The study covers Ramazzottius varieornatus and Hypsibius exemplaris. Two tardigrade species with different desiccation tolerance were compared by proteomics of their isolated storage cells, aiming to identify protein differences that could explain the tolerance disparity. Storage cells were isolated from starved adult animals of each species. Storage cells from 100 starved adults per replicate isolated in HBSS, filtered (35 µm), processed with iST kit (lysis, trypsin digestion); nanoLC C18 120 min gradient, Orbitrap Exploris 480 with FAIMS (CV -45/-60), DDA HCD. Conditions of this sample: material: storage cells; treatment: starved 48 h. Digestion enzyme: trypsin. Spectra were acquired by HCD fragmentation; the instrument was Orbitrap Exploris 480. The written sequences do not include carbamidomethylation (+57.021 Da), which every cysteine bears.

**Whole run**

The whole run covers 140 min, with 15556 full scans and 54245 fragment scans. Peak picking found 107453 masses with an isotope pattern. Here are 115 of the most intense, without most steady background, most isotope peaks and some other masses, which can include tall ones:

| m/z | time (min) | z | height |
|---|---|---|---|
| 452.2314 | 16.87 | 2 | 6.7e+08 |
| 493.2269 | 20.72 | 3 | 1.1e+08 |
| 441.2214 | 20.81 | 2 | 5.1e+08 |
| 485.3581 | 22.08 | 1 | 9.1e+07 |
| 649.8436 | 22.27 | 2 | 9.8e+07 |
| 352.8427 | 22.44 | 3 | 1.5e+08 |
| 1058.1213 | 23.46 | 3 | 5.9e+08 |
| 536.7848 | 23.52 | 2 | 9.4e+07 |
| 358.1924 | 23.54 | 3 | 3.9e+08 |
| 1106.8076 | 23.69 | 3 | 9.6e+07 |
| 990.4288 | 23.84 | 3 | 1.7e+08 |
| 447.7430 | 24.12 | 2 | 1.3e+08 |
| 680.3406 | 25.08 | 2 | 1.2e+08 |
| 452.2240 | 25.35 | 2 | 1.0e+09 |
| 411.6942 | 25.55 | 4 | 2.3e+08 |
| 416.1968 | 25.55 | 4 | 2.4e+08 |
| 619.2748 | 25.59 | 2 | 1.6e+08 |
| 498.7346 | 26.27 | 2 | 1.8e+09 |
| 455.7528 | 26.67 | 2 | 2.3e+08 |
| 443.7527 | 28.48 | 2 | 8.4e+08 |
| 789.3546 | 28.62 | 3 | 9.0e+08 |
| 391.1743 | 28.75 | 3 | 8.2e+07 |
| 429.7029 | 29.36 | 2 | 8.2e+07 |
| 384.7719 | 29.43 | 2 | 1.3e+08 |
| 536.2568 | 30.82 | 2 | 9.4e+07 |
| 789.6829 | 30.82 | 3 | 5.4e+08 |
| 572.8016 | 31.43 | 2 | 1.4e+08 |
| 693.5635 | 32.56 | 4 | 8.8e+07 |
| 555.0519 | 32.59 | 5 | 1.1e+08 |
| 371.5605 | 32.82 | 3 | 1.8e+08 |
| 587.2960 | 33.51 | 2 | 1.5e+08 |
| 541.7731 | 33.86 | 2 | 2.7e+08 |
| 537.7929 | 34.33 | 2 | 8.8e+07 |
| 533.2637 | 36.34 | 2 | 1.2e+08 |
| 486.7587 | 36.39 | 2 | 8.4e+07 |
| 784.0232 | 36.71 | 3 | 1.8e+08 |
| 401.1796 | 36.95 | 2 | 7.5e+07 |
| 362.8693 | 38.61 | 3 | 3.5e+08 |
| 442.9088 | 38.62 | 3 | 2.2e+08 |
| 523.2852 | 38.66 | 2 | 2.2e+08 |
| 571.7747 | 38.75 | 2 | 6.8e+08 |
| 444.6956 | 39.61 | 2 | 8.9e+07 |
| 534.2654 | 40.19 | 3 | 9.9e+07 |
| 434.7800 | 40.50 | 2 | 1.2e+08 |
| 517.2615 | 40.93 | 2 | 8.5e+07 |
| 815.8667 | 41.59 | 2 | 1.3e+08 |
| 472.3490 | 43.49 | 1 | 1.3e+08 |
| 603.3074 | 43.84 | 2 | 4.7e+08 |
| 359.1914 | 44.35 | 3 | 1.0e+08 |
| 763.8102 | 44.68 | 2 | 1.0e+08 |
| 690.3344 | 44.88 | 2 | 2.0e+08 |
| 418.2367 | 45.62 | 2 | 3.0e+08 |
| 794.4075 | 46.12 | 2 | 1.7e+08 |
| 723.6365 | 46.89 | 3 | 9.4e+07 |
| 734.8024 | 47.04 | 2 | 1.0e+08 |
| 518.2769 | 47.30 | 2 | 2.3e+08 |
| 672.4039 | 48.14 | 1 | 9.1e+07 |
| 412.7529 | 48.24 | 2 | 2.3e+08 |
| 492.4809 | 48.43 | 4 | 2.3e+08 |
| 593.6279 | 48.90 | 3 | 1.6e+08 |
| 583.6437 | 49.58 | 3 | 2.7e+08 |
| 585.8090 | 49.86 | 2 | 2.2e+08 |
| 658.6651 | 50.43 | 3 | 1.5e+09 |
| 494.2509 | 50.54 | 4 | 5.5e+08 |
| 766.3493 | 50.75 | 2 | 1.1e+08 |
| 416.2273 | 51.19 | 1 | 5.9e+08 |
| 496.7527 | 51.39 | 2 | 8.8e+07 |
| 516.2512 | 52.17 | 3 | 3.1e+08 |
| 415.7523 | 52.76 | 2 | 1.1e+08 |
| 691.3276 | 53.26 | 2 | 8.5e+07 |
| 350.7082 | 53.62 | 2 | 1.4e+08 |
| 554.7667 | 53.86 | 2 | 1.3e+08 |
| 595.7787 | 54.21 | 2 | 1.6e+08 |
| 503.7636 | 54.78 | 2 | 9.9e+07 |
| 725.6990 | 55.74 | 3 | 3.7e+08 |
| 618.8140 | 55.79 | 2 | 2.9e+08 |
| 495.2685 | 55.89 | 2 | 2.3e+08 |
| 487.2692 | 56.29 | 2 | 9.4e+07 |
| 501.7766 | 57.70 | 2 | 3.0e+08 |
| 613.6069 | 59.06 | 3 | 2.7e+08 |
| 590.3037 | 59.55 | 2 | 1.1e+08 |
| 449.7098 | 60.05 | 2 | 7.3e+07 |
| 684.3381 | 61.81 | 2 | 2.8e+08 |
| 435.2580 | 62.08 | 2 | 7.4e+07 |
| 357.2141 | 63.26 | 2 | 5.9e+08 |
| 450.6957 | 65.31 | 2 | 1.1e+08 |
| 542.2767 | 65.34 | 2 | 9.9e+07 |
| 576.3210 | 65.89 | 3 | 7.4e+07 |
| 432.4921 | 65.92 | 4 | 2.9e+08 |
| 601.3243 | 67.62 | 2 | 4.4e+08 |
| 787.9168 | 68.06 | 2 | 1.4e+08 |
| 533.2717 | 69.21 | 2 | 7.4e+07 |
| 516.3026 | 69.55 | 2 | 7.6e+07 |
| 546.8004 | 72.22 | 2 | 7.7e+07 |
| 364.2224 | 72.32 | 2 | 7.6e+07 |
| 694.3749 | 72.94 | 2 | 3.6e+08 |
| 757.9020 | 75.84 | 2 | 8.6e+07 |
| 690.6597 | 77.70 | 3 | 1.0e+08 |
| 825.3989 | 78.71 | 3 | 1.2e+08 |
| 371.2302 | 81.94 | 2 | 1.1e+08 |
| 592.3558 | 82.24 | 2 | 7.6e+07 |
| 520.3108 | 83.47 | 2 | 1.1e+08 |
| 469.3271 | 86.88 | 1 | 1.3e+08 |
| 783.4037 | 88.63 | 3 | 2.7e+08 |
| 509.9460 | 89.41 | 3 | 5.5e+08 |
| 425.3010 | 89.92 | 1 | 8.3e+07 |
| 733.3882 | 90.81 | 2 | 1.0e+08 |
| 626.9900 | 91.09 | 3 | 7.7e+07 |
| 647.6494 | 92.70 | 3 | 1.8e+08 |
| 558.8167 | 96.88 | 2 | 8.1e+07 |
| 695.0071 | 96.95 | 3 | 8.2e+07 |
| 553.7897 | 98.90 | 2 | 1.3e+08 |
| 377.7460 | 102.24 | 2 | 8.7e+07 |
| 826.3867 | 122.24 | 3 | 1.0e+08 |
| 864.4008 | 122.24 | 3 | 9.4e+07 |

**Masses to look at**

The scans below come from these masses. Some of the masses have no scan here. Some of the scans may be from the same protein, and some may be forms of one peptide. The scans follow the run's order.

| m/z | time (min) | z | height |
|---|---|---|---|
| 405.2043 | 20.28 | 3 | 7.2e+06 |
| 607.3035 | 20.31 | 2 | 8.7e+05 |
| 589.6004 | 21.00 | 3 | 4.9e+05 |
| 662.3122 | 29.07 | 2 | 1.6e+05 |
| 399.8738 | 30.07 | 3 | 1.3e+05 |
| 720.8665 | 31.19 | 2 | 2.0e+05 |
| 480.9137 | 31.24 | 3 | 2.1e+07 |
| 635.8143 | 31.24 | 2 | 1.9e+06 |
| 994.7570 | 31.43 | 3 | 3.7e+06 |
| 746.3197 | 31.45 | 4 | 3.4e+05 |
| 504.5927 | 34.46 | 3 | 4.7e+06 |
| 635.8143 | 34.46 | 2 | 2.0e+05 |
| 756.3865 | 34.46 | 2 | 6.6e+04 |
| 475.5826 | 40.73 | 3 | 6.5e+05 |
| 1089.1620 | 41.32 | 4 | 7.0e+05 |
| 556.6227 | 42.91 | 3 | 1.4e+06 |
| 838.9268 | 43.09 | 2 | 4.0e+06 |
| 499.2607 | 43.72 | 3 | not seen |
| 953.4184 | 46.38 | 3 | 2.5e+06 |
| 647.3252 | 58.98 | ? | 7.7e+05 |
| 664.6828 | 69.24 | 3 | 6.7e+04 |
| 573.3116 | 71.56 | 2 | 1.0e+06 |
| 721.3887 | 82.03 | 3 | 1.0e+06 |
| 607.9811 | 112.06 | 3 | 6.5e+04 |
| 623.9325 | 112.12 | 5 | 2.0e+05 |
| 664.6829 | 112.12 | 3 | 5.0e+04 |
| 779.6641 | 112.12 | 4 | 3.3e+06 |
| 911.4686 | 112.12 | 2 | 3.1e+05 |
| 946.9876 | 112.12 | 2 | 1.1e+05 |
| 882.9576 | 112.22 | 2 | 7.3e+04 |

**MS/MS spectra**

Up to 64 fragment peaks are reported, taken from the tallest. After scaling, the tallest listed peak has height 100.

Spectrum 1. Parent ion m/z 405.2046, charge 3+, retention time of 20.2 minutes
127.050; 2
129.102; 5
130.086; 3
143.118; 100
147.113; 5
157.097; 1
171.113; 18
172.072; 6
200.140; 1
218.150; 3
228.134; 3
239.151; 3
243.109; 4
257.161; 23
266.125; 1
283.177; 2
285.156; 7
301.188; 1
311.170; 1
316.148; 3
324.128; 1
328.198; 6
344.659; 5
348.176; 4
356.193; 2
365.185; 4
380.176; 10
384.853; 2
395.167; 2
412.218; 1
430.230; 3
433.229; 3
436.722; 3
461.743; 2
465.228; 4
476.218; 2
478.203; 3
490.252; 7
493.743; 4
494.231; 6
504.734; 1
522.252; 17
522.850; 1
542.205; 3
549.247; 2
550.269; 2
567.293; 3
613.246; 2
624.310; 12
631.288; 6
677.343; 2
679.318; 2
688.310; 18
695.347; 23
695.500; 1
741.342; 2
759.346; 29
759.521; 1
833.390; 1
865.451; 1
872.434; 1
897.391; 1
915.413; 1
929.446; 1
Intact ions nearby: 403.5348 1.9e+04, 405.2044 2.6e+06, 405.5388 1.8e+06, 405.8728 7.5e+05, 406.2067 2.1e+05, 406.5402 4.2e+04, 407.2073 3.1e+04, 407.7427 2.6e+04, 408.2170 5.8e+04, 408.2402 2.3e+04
Match: AVGGGIAGHEM(+15.99)AK
Probability: 0.99
Protein: Glycine zipper domain-containing protein (RvY_13337-1, A0A1D1VW31)
Labelled peaks: a_2 (143.12) | y_7 (759.35) | a_4 (257.16) | y_7-64 (695.35) | y_6 (688.31) | b_2 (171.11) | y_11^2 (522.25) | y_6-64 (624.31) | y_7^2 (380.18) | y_11-64^2 (490.25) | b_4 (285.16) | y_4 (494.23) | int GGG (172.07) | y_5 (631.29) | y_1 (147.11) | y_1-18 (129.10) | y_6^2 (344.66) | y_10^2 (493.74) | y_9^2 (465.23) | y_3 (365.19) | y_7-64^2 (348.18) | b_3 (228.13) | y_5-64 (567.29) | y_9-64^2 (433.23) | y_1-17 (130.09) | y_5^2 (316.15) | y_4-64 (430.23) | y_8^2 (436.72) | y_2 (218.15) | int AGHE (395.17) | y_7-18 (741.34) | y_10-64^2 (461.74) | y_4-18 (476.22) | int AGH (266.13) | y_9 (929.45) | int GHE (324.13) | y_3-64 (301.19) | y_8 (872.43) | y_9-64 (865.45) | a_3 (200.14) | int VG (157.10)

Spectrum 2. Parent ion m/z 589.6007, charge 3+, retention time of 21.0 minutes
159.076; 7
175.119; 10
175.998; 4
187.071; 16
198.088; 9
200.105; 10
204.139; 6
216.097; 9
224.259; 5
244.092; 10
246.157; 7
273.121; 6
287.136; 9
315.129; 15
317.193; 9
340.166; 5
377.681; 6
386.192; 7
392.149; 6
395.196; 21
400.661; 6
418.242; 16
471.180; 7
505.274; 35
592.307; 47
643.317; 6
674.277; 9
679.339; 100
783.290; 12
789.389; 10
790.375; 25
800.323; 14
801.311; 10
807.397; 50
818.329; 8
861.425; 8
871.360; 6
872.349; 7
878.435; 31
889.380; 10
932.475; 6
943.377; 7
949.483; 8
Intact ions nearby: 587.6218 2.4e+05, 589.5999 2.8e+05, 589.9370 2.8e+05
Match: ADQSSNAGSAAQSSSTAAR
Probability: 0.99
Protein: Chitin-binding type-2 domain-containing protein (RvY_06655-1, A0A1D1UZB4)
Labelled peaks: y_7 (679.34) | y_8 (807.40) | y_6 (592.31) | y_5 (505.27) | y_9 (878.44) | y_8-17 (790.38) | y_8-18^2 (395.20) | y_4 (418.24) | b_2 (187.07) | b_3 (315.13) | b_9-18 (800.32) | int DQ (244.09) | int AQ (200.11) | y_1 (175.12) | y_8-18 (789.39) | y_3 (317.19) | a_3 (287.14) | b_7 (674.28) | int QS-18 (198.09) | int QS (216.10) | b_9 (818.33) | y_2 (246.16) | b_11-17 (943.38) | a_2 (159.08) | b_5-18 (471.18) | int SNA (273.12) | b_10-18 (871.36)

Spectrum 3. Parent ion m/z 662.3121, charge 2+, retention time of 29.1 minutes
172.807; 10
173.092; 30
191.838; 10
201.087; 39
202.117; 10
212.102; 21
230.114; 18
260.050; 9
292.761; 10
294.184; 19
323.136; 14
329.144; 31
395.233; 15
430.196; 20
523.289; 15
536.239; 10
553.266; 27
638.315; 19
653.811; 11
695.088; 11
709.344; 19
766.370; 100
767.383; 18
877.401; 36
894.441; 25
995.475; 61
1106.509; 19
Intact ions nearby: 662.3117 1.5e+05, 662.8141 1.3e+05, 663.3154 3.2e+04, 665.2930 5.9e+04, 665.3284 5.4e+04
Match: AEQTQGADQTFK
Probability: 0.99
Protein: Chitin-binding type-2 domain-containing protein (RvY_06655-1, A0A1D1UZB4)
Labelled peaks: y_7 (766.37) | y_9 (995.48) | b_2 (201.09) | y_8-17 (877.40) | b_3 (329.14) | a_2 (173.09) | y_10-18^2 (553.27) | y_8 (894.44) | int QT-18 (212.10) | b_4 (430.20) | y_5 (638.32) | y_6 (709.34) | y_10-17 (1106.51) | y_2 (294.18) | int QT (230.11) | y_4 (523.29) | y_3 (395.23) | parent-17^2 (653.81) | int QT-28 (202.12)

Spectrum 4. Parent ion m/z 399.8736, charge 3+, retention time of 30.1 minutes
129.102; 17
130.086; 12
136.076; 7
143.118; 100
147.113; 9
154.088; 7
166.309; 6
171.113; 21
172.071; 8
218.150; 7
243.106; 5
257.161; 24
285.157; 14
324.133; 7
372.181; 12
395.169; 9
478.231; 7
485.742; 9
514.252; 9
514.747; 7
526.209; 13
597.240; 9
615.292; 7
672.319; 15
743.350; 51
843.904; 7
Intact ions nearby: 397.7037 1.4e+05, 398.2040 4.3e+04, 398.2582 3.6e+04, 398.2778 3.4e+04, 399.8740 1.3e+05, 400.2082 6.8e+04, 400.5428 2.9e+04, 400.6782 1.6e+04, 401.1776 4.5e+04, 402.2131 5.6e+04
Against scan 1, this peptide measures about 15.99 Da lighter. The peaks in common include scan 1's b_2, b_4, y_1 and y_2. Shifted by that mass, divided by the ion's charge: that scan's y_4 to 478.23, y_5 to 615.29, y_6 to 672.32, y_7 to 743.35, y_7^2 to 372.18.
Match: AVGGGIAGHEMAK
Probability: 0.99
Protein: Glycine zipper domain-containing protein (RvY_13337-1, A0A1D1VW31)
Labelled peaks: a_2 (143.12) | y_7 (743.35) | a_4 (257.16) | b_2 (171.11) | y_1-18 (129.10) | y_6 (672.32) | b_4 (285.16) | y_1-17 (130.09) | y_7^2 (372.18) | y_1 (147.11) | int AGHE (395.17) | y_11^2 (514.25) | y_10^2 (485.74) | int GGG (172.07) | y_5 (615.29) | int GHE (324.13) | y_4 (478.23) | y_2 (218.15)

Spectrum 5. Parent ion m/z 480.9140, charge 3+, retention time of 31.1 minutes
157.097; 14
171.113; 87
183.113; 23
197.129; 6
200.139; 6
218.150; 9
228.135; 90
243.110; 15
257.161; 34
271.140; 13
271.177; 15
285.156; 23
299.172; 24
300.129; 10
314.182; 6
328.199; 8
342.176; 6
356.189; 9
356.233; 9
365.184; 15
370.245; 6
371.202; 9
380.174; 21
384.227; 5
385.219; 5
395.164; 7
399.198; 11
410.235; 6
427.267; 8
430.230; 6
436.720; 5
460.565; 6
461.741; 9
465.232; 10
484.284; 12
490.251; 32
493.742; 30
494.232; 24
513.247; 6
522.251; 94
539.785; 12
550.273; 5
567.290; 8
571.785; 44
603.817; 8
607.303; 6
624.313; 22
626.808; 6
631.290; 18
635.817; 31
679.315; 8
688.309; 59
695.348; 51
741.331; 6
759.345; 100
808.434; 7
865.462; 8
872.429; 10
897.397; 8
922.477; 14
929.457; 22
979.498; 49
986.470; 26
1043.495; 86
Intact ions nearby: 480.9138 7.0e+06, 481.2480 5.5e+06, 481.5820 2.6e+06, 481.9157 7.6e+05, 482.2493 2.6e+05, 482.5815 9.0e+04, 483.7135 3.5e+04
Compared with scan 1, this peptide measures about 227.13 Da heavier. Recurring here: scan 1's y_7, y_7^2, y_8, y_8^2, y_9, y_9^2, y_10^2 and y_11^2.
Match: AVGAVGGGIAGHEM(+15.99)AK
Probability: 0.99
Protein: Glycine zipper domain-containing protein (RvY_13337-1, A0A1D1VW31)
Labelled peaks: y_7 (759.35) | y_11^2 (522.25) | b_3 (228.14) | b_2 (171.11) | y_11 (1043.50) | y_6 (688.31) | y_7-64 (695.35) | y_11-64 (979.50) | y_12^2 (571.79) | y_11-64^2 (490.25) | y_14^2 (635.82) | y_10^2 (493.74) | y_10 (986.47) | b_4 (299.17) | y_4 (494.23) | int GAVG (285.16) | y_6-64 (624.31) | y_9 (929.46) | y_7^2 (380.17) | y_5 (631.29) | a_4 (271.18) | y_3 (365.18) | int VG (157.10) | y_10-64 (922.48) | int VGGG (271.14) | y_12-64^2 (539.79) | y_8 (872.43) | y_9^2 (465.23) | y_2 (218.15) | y_10-64^2 (461.74) | y_5-64 (567.29) | y_14-64^2 (603.82) | y_8-64 (808.43) | a_3 (200.14) | y_14-18^2 (626.81) | y_4-64 (430.23) | y_11-18^2 (513.25) | y_13^2 (607.30) | y_7-18 (741.33) | y_8^2 (436.72)

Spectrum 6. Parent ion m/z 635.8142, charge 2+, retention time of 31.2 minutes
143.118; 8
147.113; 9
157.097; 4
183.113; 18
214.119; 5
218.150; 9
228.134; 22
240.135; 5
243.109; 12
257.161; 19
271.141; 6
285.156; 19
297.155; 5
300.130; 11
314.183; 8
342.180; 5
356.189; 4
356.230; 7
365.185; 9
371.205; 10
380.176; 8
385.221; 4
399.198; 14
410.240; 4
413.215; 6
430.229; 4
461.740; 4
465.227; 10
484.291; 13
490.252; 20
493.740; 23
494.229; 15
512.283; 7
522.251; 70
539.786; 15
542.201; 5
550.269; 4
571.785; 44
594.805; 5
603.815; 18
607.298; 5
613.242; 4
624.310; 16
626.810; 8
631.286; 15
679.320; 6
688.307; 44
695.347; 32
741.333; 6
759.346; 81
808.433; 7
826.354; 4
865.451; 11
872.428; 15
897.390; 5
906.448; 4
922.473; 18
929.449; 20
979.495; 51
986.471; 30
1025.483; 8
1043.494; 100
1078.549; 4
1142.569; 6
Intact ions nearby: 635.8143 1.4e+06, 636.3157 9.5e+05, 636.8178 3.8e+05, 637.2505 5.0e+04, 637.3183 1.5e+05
Relative to scan 1, the neutral mass is about 57.02 Da heavier. The peaks in common include that scan's y_6, y_7, y_7^2, y_8, y_9, y_9^2, y_10^2 and y_11^2. Moved by the same mass: that scan's b_2 to 228.13 (b_3 here), b_3 to 285.16 (b_4 here), b_4 to 342.18 (b_5 here).
Match: GAVGGGIAGHEM(+15.99)AK
Probability: 0.99
Protein: Glycine zipper domain-containing protein (RvY_13337-1, A0A1D1VW31)
Labelled peaks: y_11 (1043.49) | y_7 (759.35) | y_11^2 (522.25) | y_11-64 (979.50) | y_6 (688.31) | y_12^2 (571.79) | y_7-64 (695.35) | y_10 (986.47) | y_10^2 (493.74) | b_3 (228.13) | y_11-64^2 (490.25) | y_9 (929.45) | a_4 (257.16) | b_4 (285.16) | parent-64^2 (603.82) | y_10-64 (922.47) | y_6-64 (624.31) | y_4 (494.23) | y_12-64^2 (539.79) | y_5 (631.29) | y_8 (872.43) | b_6 (399.20) | a_7 (484.29) | y_9-64 (865.45) | a_6 (371.21) | y_9^2 (465.23) | y_1 (147.11) | y_3 (365.19) | y_2 (218.15) | y_7^2 (380.18) | y_11-18 (1025.48) | a_5 (314.18) | parent-18^2 (626.81) | b_7 (512.28) | y_8-64 (808.43) | int VGGG (271.14) | y_12 (1142.57) | y_7-18 (741.33) | b_5 (342.18) | y_13^2 (607.30) | int VGG (214.12) | b_11 (906.45) | y_4-64 (430.23) | y_10-64^2 (461.74) | int VG (157.10)

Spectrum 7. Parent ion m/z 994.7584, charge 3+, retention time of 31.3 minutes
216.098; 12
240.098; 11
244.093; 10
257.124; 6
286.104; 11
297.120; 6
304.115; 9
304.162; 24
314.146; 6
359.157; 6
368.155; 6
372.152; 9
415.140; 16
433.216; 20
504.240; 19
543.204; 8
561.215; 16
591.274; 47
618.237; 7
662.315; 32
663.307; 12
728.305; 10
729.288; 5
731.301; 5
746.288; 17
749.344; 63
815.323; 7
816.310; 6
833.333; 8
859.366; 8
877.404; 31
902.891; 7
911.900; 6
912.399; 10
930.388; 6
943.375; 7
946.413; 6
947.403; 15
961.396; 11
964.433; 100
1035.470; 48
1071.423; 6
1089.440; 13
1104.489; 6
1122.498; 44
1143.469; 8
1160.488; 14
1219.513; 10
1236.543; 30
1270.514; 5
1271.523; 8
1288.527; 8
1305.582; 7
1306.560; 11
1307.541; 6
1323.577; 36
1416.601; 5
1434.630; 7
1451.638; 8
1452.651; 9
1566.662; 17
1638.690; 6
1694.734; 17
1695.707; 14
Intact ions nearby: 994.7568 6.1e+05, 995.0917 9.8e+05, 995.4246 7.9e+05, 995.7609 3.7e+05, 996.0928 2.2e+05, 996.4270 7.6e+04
Match: SDTEQGQSQQAQGADQSNSASQSASAEER
Probability: 0.99
Protein: Chitin-binding type-2 domain-containing protein (RvY_06655-1, A0A1D1UZB4)
Labelled peaks: y_9 (964.43) | y_7 (749.34) | y_10 (1035.47) | y_5 (591.27) | y_11 (1122.50) | y_13 (1323.58) | y_6 (662.32) | y_8 (877.40) | y_12 (1236.54) | y_2 (304.16) | y_4 (504.24) | y_17 (1694.73) | b_7 (746.29) | y_15 (1566.66) | b_4-18 (415.14) | b_5 (561.22) | y_19^2 (947.40) | b_11 (1160.49) | b_10 (1089.44) | int QS (216.10) | y_13-17 (1306.56) | b_9 (961.40) | b_3-18 (286.10) | y_18^2 13C (912.40) | int DQ (244.09) | y_12-17 (1219.51) | b_3 (304.12) | y_14 13C (1452.65) | int QGAD (372.15) | b_12-17 (1271.52) | b_8 (833.33) | y_14 (1451.64) | b_12 (1288.53) | b_5-18 (543.20) | b_11-17 (1143.47) | y_14-17 (1434.63) | b_8-18 (815.32) | y_18-18^2 (902.89) | b_9-18 (943.38) | b_6 (618.24) | y_13-18 (1305.58) | int QQ (257.12) | y_9-18 (946.41) | b_8-17 (816.31) | int QGQ (314.15) | y_11-18 (1104.49) | b_10-18 (1071.42) | int TEQ (359.16) | y_18^2 (911.90) | b_14 (1416.60) | b_12-18 (1270.51)

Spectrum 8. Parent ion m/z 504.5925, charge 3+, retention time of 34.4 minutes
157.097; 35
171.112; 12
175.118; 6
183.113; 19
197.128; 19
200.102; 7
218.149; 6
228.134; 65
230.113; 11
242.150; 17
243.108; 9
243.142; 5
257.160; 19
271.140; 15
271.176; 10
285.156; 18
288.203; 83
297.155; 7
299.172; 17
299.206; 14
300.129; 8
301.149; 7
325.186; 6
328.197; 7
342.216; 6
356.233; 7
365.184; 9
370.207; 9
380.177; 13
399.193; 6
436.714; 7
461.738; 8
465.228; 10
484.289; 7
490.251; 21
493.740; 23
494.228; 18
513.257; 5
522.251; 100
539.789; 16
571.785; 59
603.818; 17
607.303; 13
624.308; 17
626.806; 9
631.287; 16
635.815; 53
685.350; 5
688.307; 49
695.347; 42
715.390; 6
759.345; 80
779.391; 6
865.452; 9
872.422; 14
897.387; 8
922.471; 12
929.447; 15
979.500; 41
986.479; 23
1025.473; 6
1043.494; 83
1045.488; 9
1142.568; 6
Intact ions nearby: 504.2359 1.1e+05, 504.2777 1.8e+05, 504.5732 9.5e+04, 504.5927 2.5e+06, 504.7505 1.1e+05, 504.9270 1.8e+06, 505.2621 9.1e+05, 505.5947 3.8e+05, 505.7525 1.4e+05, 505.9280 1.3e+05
Compared with scan 5, this peptide measures about 71.04 Da heavier. Shared peaks include that scan's y_9^2, y_10, y_10^2, y_11, y_11^2, y_12^2, y_13^2 and y_14^2. Shifted by that mass: that scan's b_2 to 242.15 (b_3 here), b_3 to 299.17 (b_4 here), b_4 to 370.21 (b_5 here).
Match: AAVGAVGGGIAGHEM(+15.99)AK
Probability: 0.99
Protein: Glycine zipper domain-containing protein (RvY_13337-1, A0A1D1VW31)
Labelled peaks: y_11^2 (522.25) | y_11 (1043.49) | y_7 (759.35) | int AVG (228.13) | y_12^2 (571.79) | y_14^2 (635.82) | y_6 (688.31) | y_7-64 (695.35) | y_11-64 (979.50) | int VG (157.10) | y_10 (986.48) | y_10^2 (493.74) | y_11-64^2 (490.25) | int GAVG (285.16) | y_4 (494.23) | y_14-64^2 (603.82) | y_6-64 (624.31) | b_3 (242.15) | b_4 (299.17) | y_5 (631.29) | y_12-64^2 (539.79) | int VGGG (271.14) | y_9 (929.45) | y_8 (872.42) | y_13^2 (607.30) | y_7^2 (380.18) | int AV (171.11) | y_10-64 (922.47) | y_9^2 (465.23) | a_4 (271.18) | y_14-18^2 (626.81) | y_9-64 (865.45) | b_5 (370.21) | y_3 (365.18) | y_10-64^2 (461.74) | y_8^2 (436.71) | y_2 (218.15) | a_5 (342.22) | y_11-18 (1025.47) | y_12 (1142.57) | y_15^2 (685.35)

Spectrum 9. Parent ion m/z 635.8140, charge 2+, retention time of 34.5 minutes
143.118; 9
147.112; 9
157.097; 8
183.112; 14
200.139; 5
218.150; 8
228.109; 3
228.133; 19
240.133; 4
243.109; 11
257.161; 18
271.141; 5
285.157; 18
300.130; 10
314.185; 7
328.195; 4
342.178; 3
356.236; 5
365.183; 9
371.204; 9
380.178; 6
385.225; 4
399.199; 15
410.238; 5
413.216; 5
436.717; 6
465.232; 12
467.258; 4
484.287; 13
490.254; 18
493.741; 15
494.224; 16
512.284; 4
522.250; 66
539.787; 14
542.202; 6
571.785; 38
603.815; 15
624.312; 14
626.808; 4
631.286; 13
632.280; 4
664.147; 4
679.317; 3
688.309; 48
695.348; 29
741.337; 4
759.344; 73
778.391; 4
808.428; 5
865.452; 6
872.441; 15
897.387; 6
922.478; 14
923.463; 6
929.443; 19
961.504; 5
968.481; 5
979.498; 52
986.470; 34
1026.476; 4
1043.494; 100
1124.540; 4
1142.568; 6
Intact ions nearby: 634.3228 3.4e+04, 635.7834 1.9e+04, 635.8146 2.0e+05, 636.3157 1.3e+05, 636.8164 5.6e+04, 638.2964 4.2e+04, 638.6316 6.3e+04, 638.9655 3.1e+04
The same precursor as scan 6, but 3 min later. Shared peaks include scan 6's y_9, y_9^2, y_10, y_10^2, y_11, y_11^2, y_12 and y_12^2.
Match: GAVGGGIAGHEM(+15.99)AK
Probability: 0.99
Protein: Glycine zipper domain-containing protein (RvY_13337-1, A0A1D1VW31)
Labelled peaks: y_11 (1043.49) | y_7 (759.34) | y_11^2 (522.25) | y_11-64 (979.50) | y_6 (688.31) | y_12^2 (571.79) | y_10 (986.47) | y_7-64 (695.35) | y_9 (929.44) | b_3 (228.13) | a_4 (257.16) | b_4 (285.16) | y_11-64^2 (490.25) | y_4 (494.22) | parent-64^2 (603.82) | y_8 (872.44) | b_6 (399.20) | y_10^2 (493.74) | y_10-64 (922.48) | y_12-64^2 (539.79) | y_6-64 (624.31) | y_5 (631.29) | a_7 (484.29) | y_9^2 (465.23) | y_1 (147.11) | y_3 (365.18) | a_6 (371.20) | y_2 (218.15) | int VG (157.10) | a_5 (314.19) | y_7^2 (380.18) | y_9-64 (865.45) | y_12 (1142.57) | y_8^2 (436.72) | y_8-64 (808.43) | a_3 (200.14) | int VGGG (271.14) | parent-18^2 (626.81) | b_7 (512.28) | y_12-18 (1124.54) | y_11-17 (1026.48) | y_7-18 (741.34) | b_5 (342.18)

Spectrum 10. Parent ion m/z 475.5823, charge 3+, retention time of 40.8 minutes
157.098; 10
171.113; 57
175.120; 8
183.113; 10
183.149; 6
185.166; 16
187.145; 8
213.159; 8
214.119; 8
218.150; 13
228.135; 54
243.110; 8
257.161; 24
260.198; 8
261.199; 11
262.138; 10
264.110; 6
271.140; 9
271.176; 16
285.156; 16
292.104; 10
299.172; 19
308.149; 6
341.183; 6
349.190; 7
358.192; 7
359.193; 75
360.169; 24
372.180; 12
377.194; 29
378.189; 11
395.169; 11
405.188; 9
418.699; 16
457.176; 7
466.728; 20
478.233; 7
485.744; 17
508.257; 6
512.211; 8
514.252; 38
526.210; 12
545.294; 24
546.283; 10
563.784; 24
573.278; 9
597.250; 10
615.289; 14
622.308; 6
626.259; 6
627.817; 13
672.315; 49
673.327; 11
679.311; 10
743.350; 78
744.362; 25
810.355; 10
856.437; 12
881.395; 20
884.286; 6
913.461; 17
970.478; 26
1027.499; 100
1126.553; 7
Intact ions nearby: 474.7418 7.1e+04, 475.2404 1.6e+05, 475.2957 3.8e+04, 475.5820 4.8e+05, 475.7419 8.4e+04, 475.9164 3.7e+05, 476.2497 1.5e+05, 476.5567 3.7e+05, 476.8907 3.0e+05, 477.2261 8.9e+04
Against scan 5, this peptide measures about 16.00 Da lighter. Shared peaks include scan 5's b_2, b_3, b_4 and y_2. Shifted by that mass: scan 5's y_3 to 349.19, y_4 to 478.23, y_5 to 615.29, y_6 to 672.32, y_7 to 743.35.
Match: AVGAVGGGIAGHEMAK
Probability: 0.99
Protein: Glycine zipper domain-containing protein (RvY_13337-1, A0A1D1VW31)
Labelled peaks: y_11 (1027.50) | y_7 (743.35) | b_2 (171.11) | b_3 (228.14) | y_6 (672.32) | y_11^2 (514.25) | y_10 (970.48) | y_12^2 (563.78) | b_4 (299.17) | y_10^2 (485.74) | y_9 (913.46) | int GAVG (285.16) | a_4 (271.18) | y_5 (615.29) | y_2 (218.15) | y_14^2 (627.82) | y_7^2 (372.18) | y_8 (856.44) | int AGHE (395.17) | int VG (157.10) | int VGGG (271.14) | int VGG (214.12) | y_3 (349.19) | y_4 (478.23) | y_12 (1126.55) | y_5^2 (308.15)

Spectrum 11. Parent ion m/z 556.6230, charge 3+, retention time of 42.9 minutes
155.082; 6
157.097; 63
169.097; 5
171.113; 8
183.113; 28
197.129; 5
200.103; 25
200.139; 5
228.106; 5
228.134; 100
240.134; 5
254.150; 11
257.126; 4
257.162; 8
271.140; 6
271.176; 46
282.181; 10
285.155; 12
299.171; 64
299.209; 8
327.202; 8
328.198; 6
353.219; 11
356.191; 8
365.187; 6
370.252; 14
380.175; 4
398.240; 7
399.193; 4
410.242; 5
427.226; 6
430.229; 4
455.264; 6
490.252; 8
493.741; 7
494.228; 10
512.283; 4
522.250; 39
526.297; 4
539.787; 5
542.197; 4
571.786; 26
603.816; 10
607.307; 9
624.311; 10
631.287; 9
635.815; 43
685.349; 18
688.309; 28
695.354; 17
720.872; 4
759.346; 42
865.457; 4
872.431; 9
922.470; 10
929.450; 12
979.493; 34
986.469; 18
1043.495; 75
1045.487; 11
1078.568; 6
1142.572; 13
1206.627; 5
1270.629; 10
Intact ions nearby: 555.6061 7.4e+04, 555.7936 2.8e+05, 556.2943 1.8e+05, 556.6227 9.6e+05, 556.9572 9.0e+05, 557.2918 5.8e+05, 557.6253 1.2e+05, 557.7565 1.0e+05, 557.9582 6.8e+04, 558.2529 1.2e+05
Against scan 8, this peptide measures about 156.09 Da heavier. Shared peaks include that scan's y_10^2, y_11, y_11^2, y_12, y_12^2, y_13^2, y_14^2 and y_15^2. Shifted by that mass: that scan's b_3 to 398.24 (b_5 here), b_4 to 455.26 (b_6 here), b_5 to 526.30 (b_7 here).
Match: VGAAVGAVGGGIAGHEM(+15.99)AK
Probability: 0.99
Protein: Glycine zipper domain-containing protein (RvY_13337-1, A0A1D1VW31)
Labelled peaks: b_3 (228.13) | y_11 (1043.50) | b_4 (299.17) | b_2 (157.10) | a_4 (271.18) | y_14^2 (635.82) | y_7 (759.35) | y_11^2 (522.25) | y_11-64 (979.49) | y_6 (688.31) | y_12^2 (571.79) | int GAA (200.10) | y_10 (986.47) | y_15^2 (685.35) | y_12 (1142.57) | y_9 (929.45) | int GAVG (285.16) | y_14-64^2 (603.82) | y_14 (1270.63) | y_4 (494.23) | y_10-64 (922.47) | y_6-64 (624.31) | y_13^2 (607.31) | y_8 (872.43) | y_5 (631.29) | int VGAV (327.20) | y_11-64^2 (490.25) | int AV (171.11) | b_5 (398.24) | y_10^2 (493.74) | y_12-64 (1078.57) | int VGGG (271.14) | b_6 (455.26) | y_3 (365.19) | y_12-64^2 (539.79) | y_14-64 (1206.63) | a_3 (200.14) | y_16^2 (720.87) | b_7 (526.30) | y_4-64 (430.23) | y_9-64 (865.46) | y_7^2 (380.18)

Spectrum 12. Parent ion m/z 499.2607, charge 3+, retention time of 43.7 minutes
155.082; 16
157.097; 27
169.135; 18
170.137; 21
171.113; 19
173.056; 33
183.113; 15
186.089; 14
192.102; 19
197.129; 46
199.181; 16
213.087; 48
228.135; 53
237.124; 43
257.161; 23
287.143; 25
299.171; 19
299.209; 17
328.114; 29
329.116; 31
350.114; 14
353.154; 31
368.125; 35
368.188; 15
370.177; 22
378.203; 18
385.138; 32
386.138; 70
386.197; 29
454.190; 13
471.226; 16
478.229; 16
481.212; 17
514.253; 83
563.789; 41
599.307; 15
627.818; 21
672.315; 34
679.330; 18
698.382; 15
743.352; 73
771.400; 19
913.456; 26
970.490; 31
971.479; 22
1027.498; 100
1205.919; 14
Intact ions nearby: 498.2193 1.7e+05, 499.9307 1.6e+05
Relative to scan 8, the neutral mass is about 16.00 Da lighter. Shared peaks include that scan's b_4. Shifted by that mass: scan 8's y_4 to 478.23, y_6 to 672.32, y_7 to 743.35, y_9 to 913.46, y_10 to 970.49.
Match: AAVGAVGGGIAGHEMAK
Probability: 0.99
Protein: Glycine zipper domain-containing protein (RvY_13337-1, A0A1D1VW31)
Labelled peaks: y_11 (1027.50) | y_11^2 (514.25) | y_7 (743.35) | int AVG (228.14) | y_12^2 (563.79) | y_6 (672.32) | y_10 (970.49) | y_9 (913.46) | y_14^2 (627.82) | b_4 (299.17) | y_4 (478.23) | y_13^2 (599.31)

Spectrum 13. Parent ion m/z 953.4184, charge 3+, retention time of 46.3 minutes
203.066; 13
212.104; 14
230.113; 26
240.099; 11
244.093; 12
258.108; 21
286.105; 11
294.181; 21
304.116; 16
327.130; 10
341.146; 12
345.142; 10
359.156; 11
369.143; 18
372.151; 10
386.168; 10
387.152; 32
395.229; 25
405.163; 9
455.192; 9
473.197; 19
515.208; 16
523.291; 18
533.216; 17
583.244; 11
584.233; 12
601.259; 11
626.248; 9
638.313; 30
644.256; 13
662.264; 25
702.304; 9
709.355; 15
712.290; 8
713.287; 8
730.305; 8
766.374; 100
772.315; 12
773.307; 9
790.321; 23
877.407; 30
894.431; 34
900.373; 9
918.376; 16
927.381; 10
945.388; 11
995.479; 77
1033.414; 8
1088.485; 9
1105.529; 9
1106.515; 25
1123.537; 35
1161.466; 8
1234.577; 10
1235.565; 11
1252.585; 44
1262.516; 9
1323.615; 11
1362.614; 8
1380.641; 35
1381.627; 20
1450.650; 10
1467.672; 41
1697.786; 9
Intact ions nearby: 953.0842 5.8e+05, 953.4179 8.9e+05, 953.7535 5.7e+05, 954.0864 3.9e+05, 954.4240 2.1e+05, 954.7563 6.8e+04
Match: SDTTQEQGADQTQSGAEQTQGADQTFK picked at isotope +1
Probability: 0.99
Protein: Chitin-binding type-2 domain-containing protein (RvY_06655-1, A0A1D1UZB4)
Labelled peaks: y_7 (766.37) | y_9 (995.48) | y_11 (1252.59) | y_14 (1467.67) | y_13 (1380.64) | y_10 (1123.54) | y_8 (894.43) | b_4-18 (387.15) | y_5 (638.31) | y_8-17 (877.41) | int TQ (230.11) | y_3 (395.23) | y_10-17 (1106.52) | b_6 (662.26) | b_7 (790.32) | y_2 (294.18) | int QE (258.11) | int DQTQ (473.20) | y_4 (523.29) | b_5 (533.22) | b_5-18 (515.21) | b_3 (304.12) | b_9 (918.38) | y_6 (709.36) | int TQ-18 (212.10) | b_2 (203.07) | b_6-18 (644.26) | int DQ (244.09) | int TQE-18 (341.15) | b_7-18 (772.32) | int QE-18 (240.10) | b_3-18 (286.11) | int TQE (359.16) | y_11-17 (1235.57) | y_12 (1323.62) | int DQT-18 (327.13) | int DQT (345.14) | y_11-18 (1234.58) | int QEQ (386.17) | y_14-17 (1450.65) | int QGAD (372.15) | b_12 (1262.52) | y_10-18 (1105.53) | b_4 (405.16) | b_9-18 (900.37) | b_10 (1033.41) | b_11 (1161.47) | y_13-18 (1362.61)

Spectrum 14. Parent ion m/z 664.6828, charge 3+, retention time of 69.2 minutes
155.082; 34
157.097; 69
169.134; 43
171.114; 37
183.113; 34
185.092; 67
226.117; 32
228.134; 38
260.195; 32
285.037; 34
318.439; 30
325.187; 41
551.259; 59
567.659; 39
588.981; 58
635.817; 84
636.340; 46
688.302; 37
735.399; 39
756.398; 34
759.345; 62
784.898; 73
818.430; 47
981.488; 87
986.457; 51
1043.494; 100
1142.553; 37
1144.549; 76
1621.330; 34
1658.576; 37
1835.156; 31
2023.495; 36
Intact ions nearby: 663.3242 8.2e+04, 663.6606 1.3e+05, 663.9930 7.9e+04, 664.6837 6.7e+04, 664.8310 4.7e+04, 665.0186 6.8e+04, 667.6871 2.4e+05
Relative to scan 11, the neutral mass is about 324.18 Da heavier. Shared peaks include scan 11's y_6, y_7, y_10, y_11, y_12 and y_14^2.
Match: VAGPVGAAVGAVGGGIAGHEM(+15.99)AK
Probability: 0.95
Protein: Glycine zipper domain-containing protein (RvY_13337-1, A0A1D1VW31)
Labelled peaks: y_11 (1043.49) | y_14^2 (635.82) | y_18^2 (784.90) | y_7 (759.35) | y_10 (986.46) | b_4 (325.19) | b_3 (228.13) | b_2 (171.11) | y_6 (688.30) | y_12 (1142.55) | y_17^2 (756.40) | int AGP (226.12)

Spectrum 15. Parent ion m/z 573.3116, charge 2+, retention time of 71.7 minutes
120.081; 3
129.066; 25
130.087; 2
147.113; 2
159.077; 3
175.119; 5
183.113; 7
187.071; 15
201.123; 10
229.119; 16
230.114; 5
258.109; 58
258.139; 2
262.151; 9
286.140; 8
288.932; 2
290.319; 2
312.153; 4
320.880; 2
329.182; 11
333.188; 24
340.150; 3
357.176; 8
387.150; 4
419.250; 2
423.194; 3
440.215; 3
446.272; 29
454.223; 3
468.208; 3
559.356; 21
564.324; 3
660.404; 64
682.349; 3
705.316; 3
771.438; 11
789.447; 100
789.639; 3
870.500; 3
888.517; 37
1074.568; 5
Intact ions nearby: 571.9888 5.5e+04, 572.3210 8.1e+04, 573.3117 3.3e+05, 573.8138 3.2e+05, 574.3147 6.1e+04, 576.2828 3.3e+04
Match: AGEVETLLASR
Probability: 0.99
Protein: Chitin-binding type-2 domain-containing protein (RvY_06655-1, A0A1D1UZB4)
Labelled peaks: y_7 (789.45) | y_6 (660.40) | b_3 (258.11) | y_8 (888.52) | y_4 (446.27) | b_2 (129.07) | y_3 (333.19) | y_5 (559.36) | int EV (229.12) | int GE (187.07) | a_4 (329.18) | y_7-18 (771.44) | int EV-28 (201.12) | y_2 (262.15) | b_4 (357.18) | int GEV (286.14) | a_3 (230.11) | y_1 (175.12) | y_8-18 (870.50) | int AS (159.08) | b_5-18 (468.21)

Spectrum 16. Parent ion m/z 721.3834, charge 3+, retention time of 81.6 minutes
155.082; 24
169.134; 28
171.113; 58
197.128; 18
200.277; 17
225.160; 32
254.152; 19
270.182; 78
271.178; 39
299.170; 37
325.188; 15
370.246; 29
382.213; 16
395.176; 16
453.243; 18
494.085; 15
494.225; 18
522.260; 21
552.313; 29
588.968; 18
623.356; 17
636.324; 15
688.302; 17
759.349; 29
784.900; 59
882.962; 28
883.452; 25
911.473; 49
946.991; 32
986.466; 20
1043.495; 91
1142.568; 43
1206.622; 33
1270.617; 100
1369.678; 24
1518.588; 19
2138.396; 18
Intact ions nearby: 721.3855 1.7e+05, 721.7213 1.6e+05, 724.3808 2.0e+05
Relative to scan 14, this peptide measures about 170.10 Da heavier. The peaks in common include scan 14's y_6, y_7, y_10, y_11, y_12 and y_18^2.
Match: GLVAGPVGAAVGAVGGGIAGHEM(+15.99)AK
Probability: 0.98
Protein: Glycine zipper domain-containing protein (RvY_13337-1, A0A1D1VW31)
Labelled peaks: y_14 (1270.62) | y_11 (1043.50) | b_3 (270.18) | y_18^2 (784.90) | b_2 (171.11) | y_21^2 (911.47) | y_12 (1142.57) | int VGAA (299.17) | y_14-64 (1206.62) | y_22^2 (946.99) | y_7 (759.35) | int PV-28 (169.13) | y_20^2 (882.96) | int GP (155.08) | y_15 (1369.68) | y_11^2 (522.26) | y_10 (986.47) | int GPV (254.15) | y_4 (494.23) | int PV (197.13) | y_6 (688.30) | int VAGP (325.19)

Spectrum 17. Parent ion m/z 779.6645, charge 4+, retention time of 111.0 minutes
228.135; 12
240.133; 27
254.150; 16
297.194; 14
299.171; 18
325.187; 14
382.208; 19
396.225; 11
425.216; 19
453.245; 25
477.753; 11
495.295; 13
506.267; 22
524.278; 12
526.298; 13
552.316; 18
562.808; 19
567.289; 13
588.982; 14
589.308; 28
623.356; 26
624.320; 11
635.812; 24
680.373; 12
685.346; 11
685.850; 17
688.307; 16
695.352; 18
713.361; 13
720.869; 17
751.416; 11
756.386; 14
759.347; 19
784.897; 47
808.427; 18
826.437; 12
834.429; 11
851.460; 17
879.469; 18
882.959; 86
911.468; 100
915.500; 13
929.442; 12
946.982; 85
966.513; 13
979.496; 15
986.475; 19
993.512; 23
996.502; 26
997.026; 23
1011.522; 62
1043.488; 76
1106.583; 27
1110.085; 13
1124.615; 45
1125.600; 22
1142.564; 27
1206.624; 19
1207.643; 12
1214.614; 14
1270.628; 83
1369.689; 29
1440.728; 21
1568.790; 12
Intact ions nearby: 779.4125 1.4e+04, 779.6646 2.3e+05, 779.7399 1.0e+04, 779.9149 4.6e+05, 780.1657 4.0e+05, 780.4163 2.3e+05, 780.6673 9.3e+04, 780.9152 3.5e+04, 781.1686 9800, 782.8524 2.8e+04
Against scan 16, the neutral mass is about 953.50 Da heavier. The peaks in common include that scan's y_11, y_12, y_14, y_15, y_18^2, y_20^2, y_21^2 and y_22^2. Moved by the same mass: scan 16's b_2 to 1124.62 (b_15 here).
Match: GTVGGAAAGALAGGLVAGPVGAAVGAVGGGIAGHEM(+15.99)AK
Probability: 0.99
Protein: Glycine zipper domain-containing protein (RvY_13337-1, A0A1D1VW31)
Labelled peaks: y_21^2 (911.47) | y_20^2 (882.96) | y_22^2 (946.98) | y_14 (1270.63) | y_11 (1043.49) | b_14 (1011.52) | y_18^2 (784.90) | b_15 (1124.62) | y_15 (1369.69) | b_3-18 (240.13) | y_12 (1142.56) | b_15-18 (1106.58) | y_14^2 (635.81) | b_14-18 (993.51) | y_16 (1440.73) | y_10 (986.48) | y_7 (759.35) | b_6-18 (425.22) | y_14-64 (1206.62) | b_12-18 (879.47) | b_10-18 (695.35) | int LAGG (299.17) | b_11-18 (808.43) | y_16^2 (720.87) | y_15^2 13C (685.85) | y_6 (688.31) | int GPV (254.15) | y_11-64 (979.50) | int VAGP (325.19) | y_20^3 (588.98) | y_17^2 (756.39) | y_26^2 (1110.09) | b_10 (713.36) | b_8-18 (567.29) | y_33^3 (915.50) | int PVGAAV (495.30) | b_11 (826.44) | y_9 (929.44) | int GGL (228.14) | y_18 (1568.79) | int PVGAA (396.23) | b_9-18 (624.32) | y_15^2 (685.35) | y_19^2 (834.43)

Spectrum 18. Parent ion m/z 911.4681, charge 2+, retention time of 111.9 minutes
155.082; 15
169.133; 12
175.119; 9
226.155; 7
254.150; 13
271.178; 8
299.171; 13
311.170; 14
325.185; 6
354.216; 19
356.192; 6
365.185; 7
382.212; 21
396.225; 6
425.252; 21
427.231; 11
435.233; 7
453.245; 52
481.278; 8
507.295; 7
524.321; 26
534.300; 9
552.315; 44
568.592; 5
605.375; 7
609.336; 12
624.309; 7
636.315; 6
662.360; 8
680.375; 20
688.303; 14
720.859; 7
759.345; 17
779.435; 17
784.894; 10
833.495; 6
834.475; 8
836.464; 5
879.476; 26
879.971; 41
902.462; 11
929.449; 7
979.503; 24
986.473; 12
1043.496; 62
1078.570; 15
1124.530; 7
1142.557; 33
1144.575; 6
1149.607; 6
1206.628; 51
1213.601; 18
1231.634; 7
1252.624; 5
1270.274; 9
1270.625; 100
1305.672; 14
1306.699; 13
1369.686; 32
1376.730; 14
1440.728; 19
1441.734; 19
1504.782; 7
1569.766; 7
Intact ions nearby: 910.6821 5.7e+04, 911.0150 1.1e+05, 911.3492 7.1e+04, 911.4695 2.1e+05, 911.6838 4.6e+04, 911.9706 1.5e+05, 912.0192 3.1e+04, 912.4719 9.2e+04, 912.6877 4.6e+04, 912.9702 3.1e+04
Compared with scan 11, this peptide measures about 154.07 Da heavier. The peaks in common include scan 11's y_6, y_7, y_9, y_10, y_11, y_12, y_14 and y_16^2. Moved by the same mass: that scan's b_2 to 311.17 (b_4 here), b_3 to 382.21 (b_5 here), b_4 to 453.25 (b_6 here), b_5 to 552.32 (b_7 here), b_6 to 609.34 (b_8 here).
Match: GPVGAAVGAVGGGIAGHEM(+15.99)AK
Probability: 0.99
Protein: Glycine zipper domain-containing protein (RvY_13337-1, A0A1D1VW31)
Labelled peaks: y_14 (1270.63) | y_11 (1043.50) | b_6 (453.25) | y_14-64 (1206.63) | b_7 (552.32) | y_12 (1142.56) | y_15 (1369.69) | a_7 (524.32) | y_11-64 (979.50) | b_5 (382.21) | a_6 (425.25) | b_9 (680.38) | y_16 13C (1441.73) | y_16 (1440.73) | a_5 (354.22) | y_13 (1213.60) | y_7 (759.35) | b_10 (779.44) | y_12-64 (1078.57) | b_2 (155.08) | y_6 (688.30) | b_4 (311.17) | y_16-64 (1376.73) | b_3 (254.15) | int VGAA (299.17) | y_10 (986.47) | b_8 (609.34) | parent-18^2 (902.46) | y_18^2 (784.89) | b_7-18 (534.30) | b_9-18 (662.36) | b_6-18 (435.23) | y_9 (929.45) | y_18-64 (1504.78) | y_16^2 (720.86) | a_3 (226.16) | y_3 (365.19) | y_6-64 (624.31) | int PVGA (325.19) | y_13-64 (1149.61) | int PVGAA (396.23) | y_14-18 (1252.62) | b_11 (836.46)

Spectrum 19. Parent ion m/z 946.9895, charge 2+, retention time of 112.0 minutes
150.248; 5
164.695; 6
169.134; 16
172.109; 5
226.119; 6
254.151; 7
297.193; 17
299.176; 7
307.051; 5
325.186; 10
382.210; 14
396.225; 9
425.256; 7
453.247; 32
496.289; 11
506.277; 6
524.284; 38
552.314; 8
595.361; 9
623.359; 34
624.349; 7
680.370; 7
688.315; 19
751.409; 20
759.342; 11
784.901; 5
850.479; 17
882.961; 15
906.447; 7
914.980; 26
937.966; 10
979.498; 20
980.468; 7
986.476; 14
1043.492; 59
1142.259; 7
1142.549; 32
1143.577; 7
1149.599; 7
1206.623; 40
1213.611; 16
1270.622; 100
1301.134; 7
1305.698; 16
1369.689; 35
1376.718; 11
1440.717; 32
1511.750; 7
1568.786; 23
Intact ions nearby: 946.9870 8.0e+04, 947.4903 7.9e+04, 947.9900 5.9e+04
Against scan 18, this peptide measures about 71.04 Da heavier. The two peak together, so the shorter may have broken off the longer in the ion source. Recurring here: scan 18's y_10, y_11, y_12, y_13, y_14, y_15, y_16 and y_18^2. Moved by the same mass: scan 18's b_2 to 226.12 (b_3 here), b_3 to 325.19 (b_4 here), b_4 to 382.21 (b_5 here), b_5 to 453.25 (b_6 here), b_6 to 524.28 (b_7 here).
Match: AGPVGAAVGAVGGGIAGHEM(+15.99)AK
Probability: 0.98
Protein: Glycine zipper domain-containing protein (RvY_13337-1, A0A1D1VW31)
Labelled peaks: y_14 (1270.62) | y_11 (1043.49) | y_14-64 (1206.62) | b_7 (524.28) | y_15 (1369.69) | b_8 (623.36) | y_12 (1142.55) | b_6 (453.25) | y_16 (1440.72) | y_18 (1568.79) | b_10 (751.41) | y_11-64 (979.50) | y_6 (688.32) | a_4 (297.19) | b_11 (850.48) | y_13 (1213.61) | y_15-64 (1305.70) | y_20^2 (882.96) | y_10 (986.48) | b_5 (382.21) | y_7 (759.34) | a_7 (496.29) | b_4 (325.19) | parent-18^2 (937.97) | int PVGAA (396.23) | a_8 (595.36) | y_13-64 (1149.60) | b_9 (680.37) | y_17 (1511.75) | int GPV (254.15) | b_3 (226.12) | b_7-18 (506.28) | y_18^2 (784.90)

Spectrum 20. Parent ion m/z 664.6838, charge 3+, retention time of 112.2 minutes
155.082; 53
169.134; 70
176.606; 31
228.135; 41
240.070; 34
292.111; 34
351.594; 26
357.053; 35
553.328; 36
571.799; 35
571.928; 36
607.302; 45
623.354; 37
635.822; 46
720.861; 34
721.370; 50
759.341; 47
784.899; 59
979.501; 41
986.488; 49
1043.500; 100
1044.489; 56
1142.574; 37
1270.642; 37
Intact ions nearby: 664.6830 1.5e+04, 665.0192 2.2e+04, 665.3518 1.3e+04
Same precursor as scan 14, but 43 min later. The peaks in common include that scan's b_3, y_7, y_11, y_12, y_14^2 and y_18^2.
Match: VAGPVGAAVGAVGGGIAGHEM(+15.99)AK
Probability: 0.85
Protein: Glycine zipper domain-containing protein (RvY_13337-1, A0A1D1VW31)
Labelled peaks: y_11 (1043.50) | y_18^2 (784.90) | int GP (155.08) | y_10 (986.49) | y_7 (759.34) | y_14^2 (635.82) | y_13^2 (607.30) | b_3 (228.14) | y_11-64 (979.50) | y_14 (1270.64) | y_12 (1142.57) | b_8 (623.35) | y_16^2 (720.86)

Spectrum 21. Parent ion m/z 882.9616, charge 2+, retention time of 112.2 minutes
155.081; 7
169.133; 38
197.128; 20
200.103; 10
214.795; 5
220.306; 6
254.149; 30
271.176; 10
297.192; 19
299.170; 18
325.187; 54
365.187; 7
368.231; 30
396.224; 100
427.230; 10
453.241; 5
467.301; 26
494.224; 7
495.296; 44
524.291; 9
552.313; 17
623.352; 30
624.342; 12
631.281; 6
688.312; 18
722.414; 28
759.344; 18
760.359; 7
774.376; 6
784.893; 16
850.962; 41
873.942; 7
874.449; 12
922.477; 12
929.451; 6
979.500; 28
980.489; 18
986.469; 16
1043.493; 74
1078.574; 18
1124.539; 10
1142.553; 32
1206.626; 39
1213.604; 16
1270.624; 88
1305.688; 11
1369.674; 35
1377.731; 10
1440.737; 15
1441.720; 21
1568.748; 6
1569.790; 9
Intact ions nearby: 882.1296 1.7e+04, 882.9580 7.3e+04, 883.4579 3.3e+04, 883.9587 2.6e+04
Against scan 18, the neutral mass is about 57.01 Da lighter. Shared peaks include scan 18's y_10, y_11, y_12, y_13, y_14, y_15, y_16 and y_18^2. Shifted by that mass: that scan's b_4 to 254.15 (b_3 here), b_6 to 396.22 (b_5 here), b_7 to 495.30 (b_6 here), b_8 to 552.31 (b_7 here), b_9 to 623.35 (b_8 here).
Match: PVGAAVGAVGGGIAGHEM(+15.99)AK
Probability: 0.90
Protein: Glycine zipper domain-containing protein (RvY_13337-1, A0A1D1VW31)
Labelled peaks: b_5 (396.22) | y_14 (1270.62) | y_11 (1043.49) | b_4 (325.19) | b_6 (495.30) | parent-64^2 (850.96) | y_14-64 (1206.63) | a_2 (169.13) | y_15 (1369.67) | y_12 (1142.55) | a_5 (368.23) | b_3 (254.15) | b_8 (623.35) | y_11-64 (979.50) | b_9 (722.41) | b_2 (197.13) | a_4 (297.19) | y_7 (759.34) | int VGAA (299.17) | y_6 (688.31) | b_7 (552.31) | y_13 (1213.60) | y_10 (986.47) | y_18^2 (784.89) | y_16 (1440.74) | y_10-64 (922.48) | parent-17^2 (874.45) | y_15-64 (1305.69) | int GAA (200.10) | y_12-18 (1124.54) | parent-18^2 (873.94) | y_4 (494.22) | y_3 (365.19) | y_5 (631.28) | b_18^2 (774.38) | y_9 (929.45)

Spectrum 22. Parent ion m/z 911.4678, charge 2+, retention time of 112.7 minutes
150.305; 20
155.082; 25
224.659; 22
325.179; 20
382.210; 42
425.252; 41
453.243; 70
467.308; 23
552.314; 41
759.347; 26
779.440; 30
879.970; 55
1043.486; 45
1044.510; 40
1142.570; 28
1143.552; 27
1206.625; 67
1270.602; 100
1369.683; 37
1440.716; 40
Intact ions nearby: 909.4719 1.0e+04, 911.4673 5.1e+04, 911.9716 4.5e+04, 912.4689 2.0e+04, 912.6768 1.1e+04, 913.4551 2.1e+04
Same precursor as scan 18. Recurring here: that scan's b_7, b_10, y_7, y_11, y_12, y_14, y_15 and y_16.
Match: GPVGAAVGAVGGGIAGHEM(+15.99)AK
Probability: 0.90
Protein: Glycine zipper domain-containing protein (RvY_13337-1, A0A1D1VW31)
Labelled peaks: y_14 (1270.60) | b_6 (453.24) | y_14-64 (1206.63) | y_11 (1043.49) | b_5 (382.21) | a_6 (425.25) | b_7 (552.31) | y_16 (1440.72) | y_15 (1369.68) | b_10 (779.44) | y_12 (1142.57) | y_7 (759.35) | b_2 (155.08)

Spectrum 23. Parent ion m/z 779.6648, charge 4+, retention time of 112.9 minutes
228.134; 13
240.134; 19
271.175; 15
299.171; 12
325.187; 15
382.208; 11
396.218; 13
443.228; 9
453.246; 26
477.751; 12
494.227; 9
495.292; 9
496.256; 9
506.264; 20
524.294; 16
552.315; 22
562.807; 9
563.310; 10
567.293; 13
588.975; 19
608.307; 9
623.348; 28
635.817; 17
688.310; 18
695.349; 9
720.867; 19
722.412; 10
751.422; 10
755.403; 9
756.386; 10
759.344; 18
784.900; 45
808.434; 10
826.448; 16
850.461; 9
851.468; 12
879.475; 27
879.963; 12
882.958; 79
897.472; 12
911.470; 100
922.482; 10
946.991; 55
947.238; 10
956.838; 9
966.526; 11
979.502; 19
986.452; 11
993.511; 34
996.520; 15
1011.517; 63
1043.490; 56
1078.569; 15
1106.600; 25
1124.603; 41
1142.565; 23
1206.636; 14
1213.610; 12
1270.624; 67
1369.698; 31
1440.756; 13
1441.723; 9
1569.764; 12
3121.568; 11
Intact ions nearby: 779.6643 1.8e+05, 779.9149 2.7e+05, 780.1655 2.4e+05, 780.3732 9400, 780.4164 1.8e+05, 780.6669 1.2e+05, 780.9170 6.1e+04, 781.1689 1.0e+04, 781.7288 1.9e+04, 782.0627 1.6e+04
Same precursor as scan 17, but 2 min later. Recurring here: that scan's y_15, y_16^2, y_17^2, y_18^2, y_20^2, y_20^3, y_21^2 and y_22^2.
Match: GTVGGAAAGALAGGLVAGPVGAAVGAVGGGIAGHEM(+15.99)AK
Probability: 0.99
Protein: Glycine zipper domain-containing protein (RvY_13337-1, A0A1D1VW31)
Labelled peaks: y_21^2 (911.47) | y_20^2 (882.96) | y_14 (1270.62) | b_14 (1011.52) | y_11 (1043.49) | y_22^2 (946.99) | y_18^2 (784.90) | b_15 (1124.60) | b_14-18 (993.51) | y_15 (1369.70) | b_12-18 (879.48) | b_15-18 (1106.60) | y_12 (1142.57) | y_11-64 (979.50) | y_20^3 (588.98) | b_3-18 (240.13) | y_16^2 (720.87) | y_7 (759.34) | y_6 (688.31) | y_14^2 (635.82) | b_11 (826.45) | int VAGP (325.19) | y_12-64 (1078.57) | y_23^2 (996.52) | b_36-18^2 (1440.76) | int GGL (228.13) | b_8-18 (567.29) | y_13 (1213.61) | int LAGG (299.17) | b_12 (897.47) | y_17^2 (756.39) | y_10-64 (922.48) | b_11-18 (808.43) | b_10-18 (695.35) | b_7-18 (496.26) | y_4 (494.23) | int PVGAAV (495.29) | b_6 (443.23)

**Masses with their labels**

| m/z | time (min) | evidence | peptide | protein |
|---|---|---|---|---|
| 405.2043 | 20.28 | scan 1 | AVGGGIAGHEM(+15.99)AK | Glycine zipper domain-containing protein (A0A1D1VW31) |
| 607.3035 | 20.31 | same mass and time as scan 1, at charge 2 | AVGGGIAGHEM(+15.99)AK | Glycine zipper domain-containing protein (A0A1D1VW31) |
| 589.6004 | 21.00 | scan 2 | ADQSSNAGSAAQSSSTAAR | Chitin-binding type-2 domain-containing protein (A0A1D1UZB4) |
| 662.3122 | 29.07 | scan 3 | AEQTQGADQTFK | Chitin-binding type-2 domain-containing protein (A0A1D1UZB4) |
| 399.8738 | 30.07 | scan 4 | AVGGGIAGHEMAK | Glycine zipper domain-containing protein (A0A1D1VW31) |
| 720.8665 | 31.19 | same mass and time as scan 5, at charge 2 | AVGAVGGGIAGHEM(+15.99)AK | Glycine zipper domain-containing protein (A0A1D1VW31) |
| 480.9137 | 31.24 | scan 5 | AVGAVGGGIAGHEM(+15.99)AK | Glycine zipper domain-containing protein (A0A1D1VW31) |
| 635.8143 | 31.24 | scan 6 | GAVGGGIAGHEM(+15.99)AK | Glycine zipper domain-containing protein (A0A1D1VW31) |
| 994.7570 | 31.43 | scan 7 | SDTEQGQSQQAQGADQSNSASQSASAEER | Chitin-binding type-2 domain-containing protein (A0A1D1UZB4) |
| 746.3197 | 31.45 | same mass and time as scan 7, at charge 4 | SDTEQGQSQQAQGADQSNSASQSASAEER | Chitin-binding type-2 domain-containing protein (A0A1D1UZB4) |
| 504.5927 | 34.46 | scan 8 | AAVGAVGGGIAGHEM(+15.99)AK | Glycine zipper domain-containing protein (A0A1D1VW31) |
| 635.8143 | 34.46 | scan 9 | GAVGGGIAGHEM(+15.99)AK | Glycine zipper domain-containing protein (A0A1D1VW31) |
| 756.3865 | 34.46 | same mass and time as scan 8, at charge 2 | AAVGAVGGGIAGHEM(+15.99)AK | Glycine zipper domain-containing protein (A0A1D1VW31) |
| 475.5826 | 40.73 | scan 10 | AVGAVGGGIAGHEMAK | Glycine zipper domain-containing protein (A0A1D1VW31) |
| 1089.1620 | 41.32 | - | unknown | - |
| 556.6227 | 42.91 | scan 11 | VGAAVGAVGGGIAGHEM(+15.99)AK | Glycine zipper domain-containing protein (A0A1D1VW31) |
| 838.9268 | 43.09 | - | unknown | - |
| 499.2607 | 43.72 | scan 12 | AAVGAVGGGIAGHEMAK | Glycine zipper domain-containing protein (A0A1D1VW31) |
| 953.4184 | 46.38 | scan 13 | SDTTQEQGADQTQSGAEQTQGADQTFK picked at isotope +1 | Chitin-binding type-2 domain-containing protein (A0A1D1UZB4) |
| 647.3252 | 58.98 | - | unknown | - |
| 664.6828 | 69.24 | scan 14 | VAGPVGAAVGAVGGGIAGHEM(+15.99)AK | Glycine zipper domain-containing protein (A0A1D1VW31) |
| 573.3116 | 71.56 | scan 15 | AGEVETLLASR | Chitin-binding type-2 domain-containing protein (A0A1D1UZB4) |
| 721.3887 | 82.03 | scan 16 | GLVAGPVGAAVGAVGGGIAGHEM(+15.99)AK | Glycine zipper domain-containing protein (A0A1D1VW31) |
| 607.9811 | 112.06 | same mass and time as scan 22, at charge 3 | GPVGAAVGAVGGGIAGHEM(+15.99)AK | Glycine zipper domain-containing protein (A0A1D1VW31) |
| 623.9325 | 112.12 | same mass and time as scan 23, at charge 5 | GTVGGAAAGALAGGLVAGPVGAAVGAVGGGIAGHEM(+15.99)AK | Glycine zipper domain-containing protein (A0A1D1VW31) |
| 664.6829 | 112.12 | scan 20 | VAGPVGAAVGAVGGGIAGHEM(+15.99)AK | Glycine zipper domain-containing protein (A0A1D1VW31) |
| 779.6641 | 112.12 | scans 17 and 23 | GTVGGAAAGALAGGLVAGPVGAAVGAVGGGIAGHEM(+15.99)AK | Glycine zipper domain-containing protein (A0A1D1VW31) |
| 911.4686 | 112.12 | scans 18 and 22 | GPVGAAVGAVGGGIAGHEM(+15.99)AK | Glycine zipper domain-containing protein (A0A1D1VW31) |
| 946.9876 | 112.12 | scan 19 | AGPVGAAVGAVGGGIAGHEM(+15.99)AK | Glycine zipper domain-containing protein (A0A1D1VW31) |
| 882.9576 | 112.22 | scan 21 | PVGAAVGAVGGGIAGHEM(+15.99)AK | Glycine zipper domain-containing protein (A0A1D1VW31) |

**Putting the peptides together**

- Scans 1, 4, 5, 6, 8, 9, 10, 11, 12, 14, 16, 17, 18, 19, 20, 21, 22 and 23: 11 peptides of Glycine zipper domain-containing protein (RvY_13337-1, A0A1D1VW31). These scans cover residues 28-65 of its 314 residues.
- Scans 2, 3, 7, 13 and 15: 5 peptides of Chitin-binding type-2 domain-containing protein (RvY_06655-1, A0A1D1UZB4). These scans cover residues 35-45, 233-259, 264-292 and 313-331 of its 333 residues.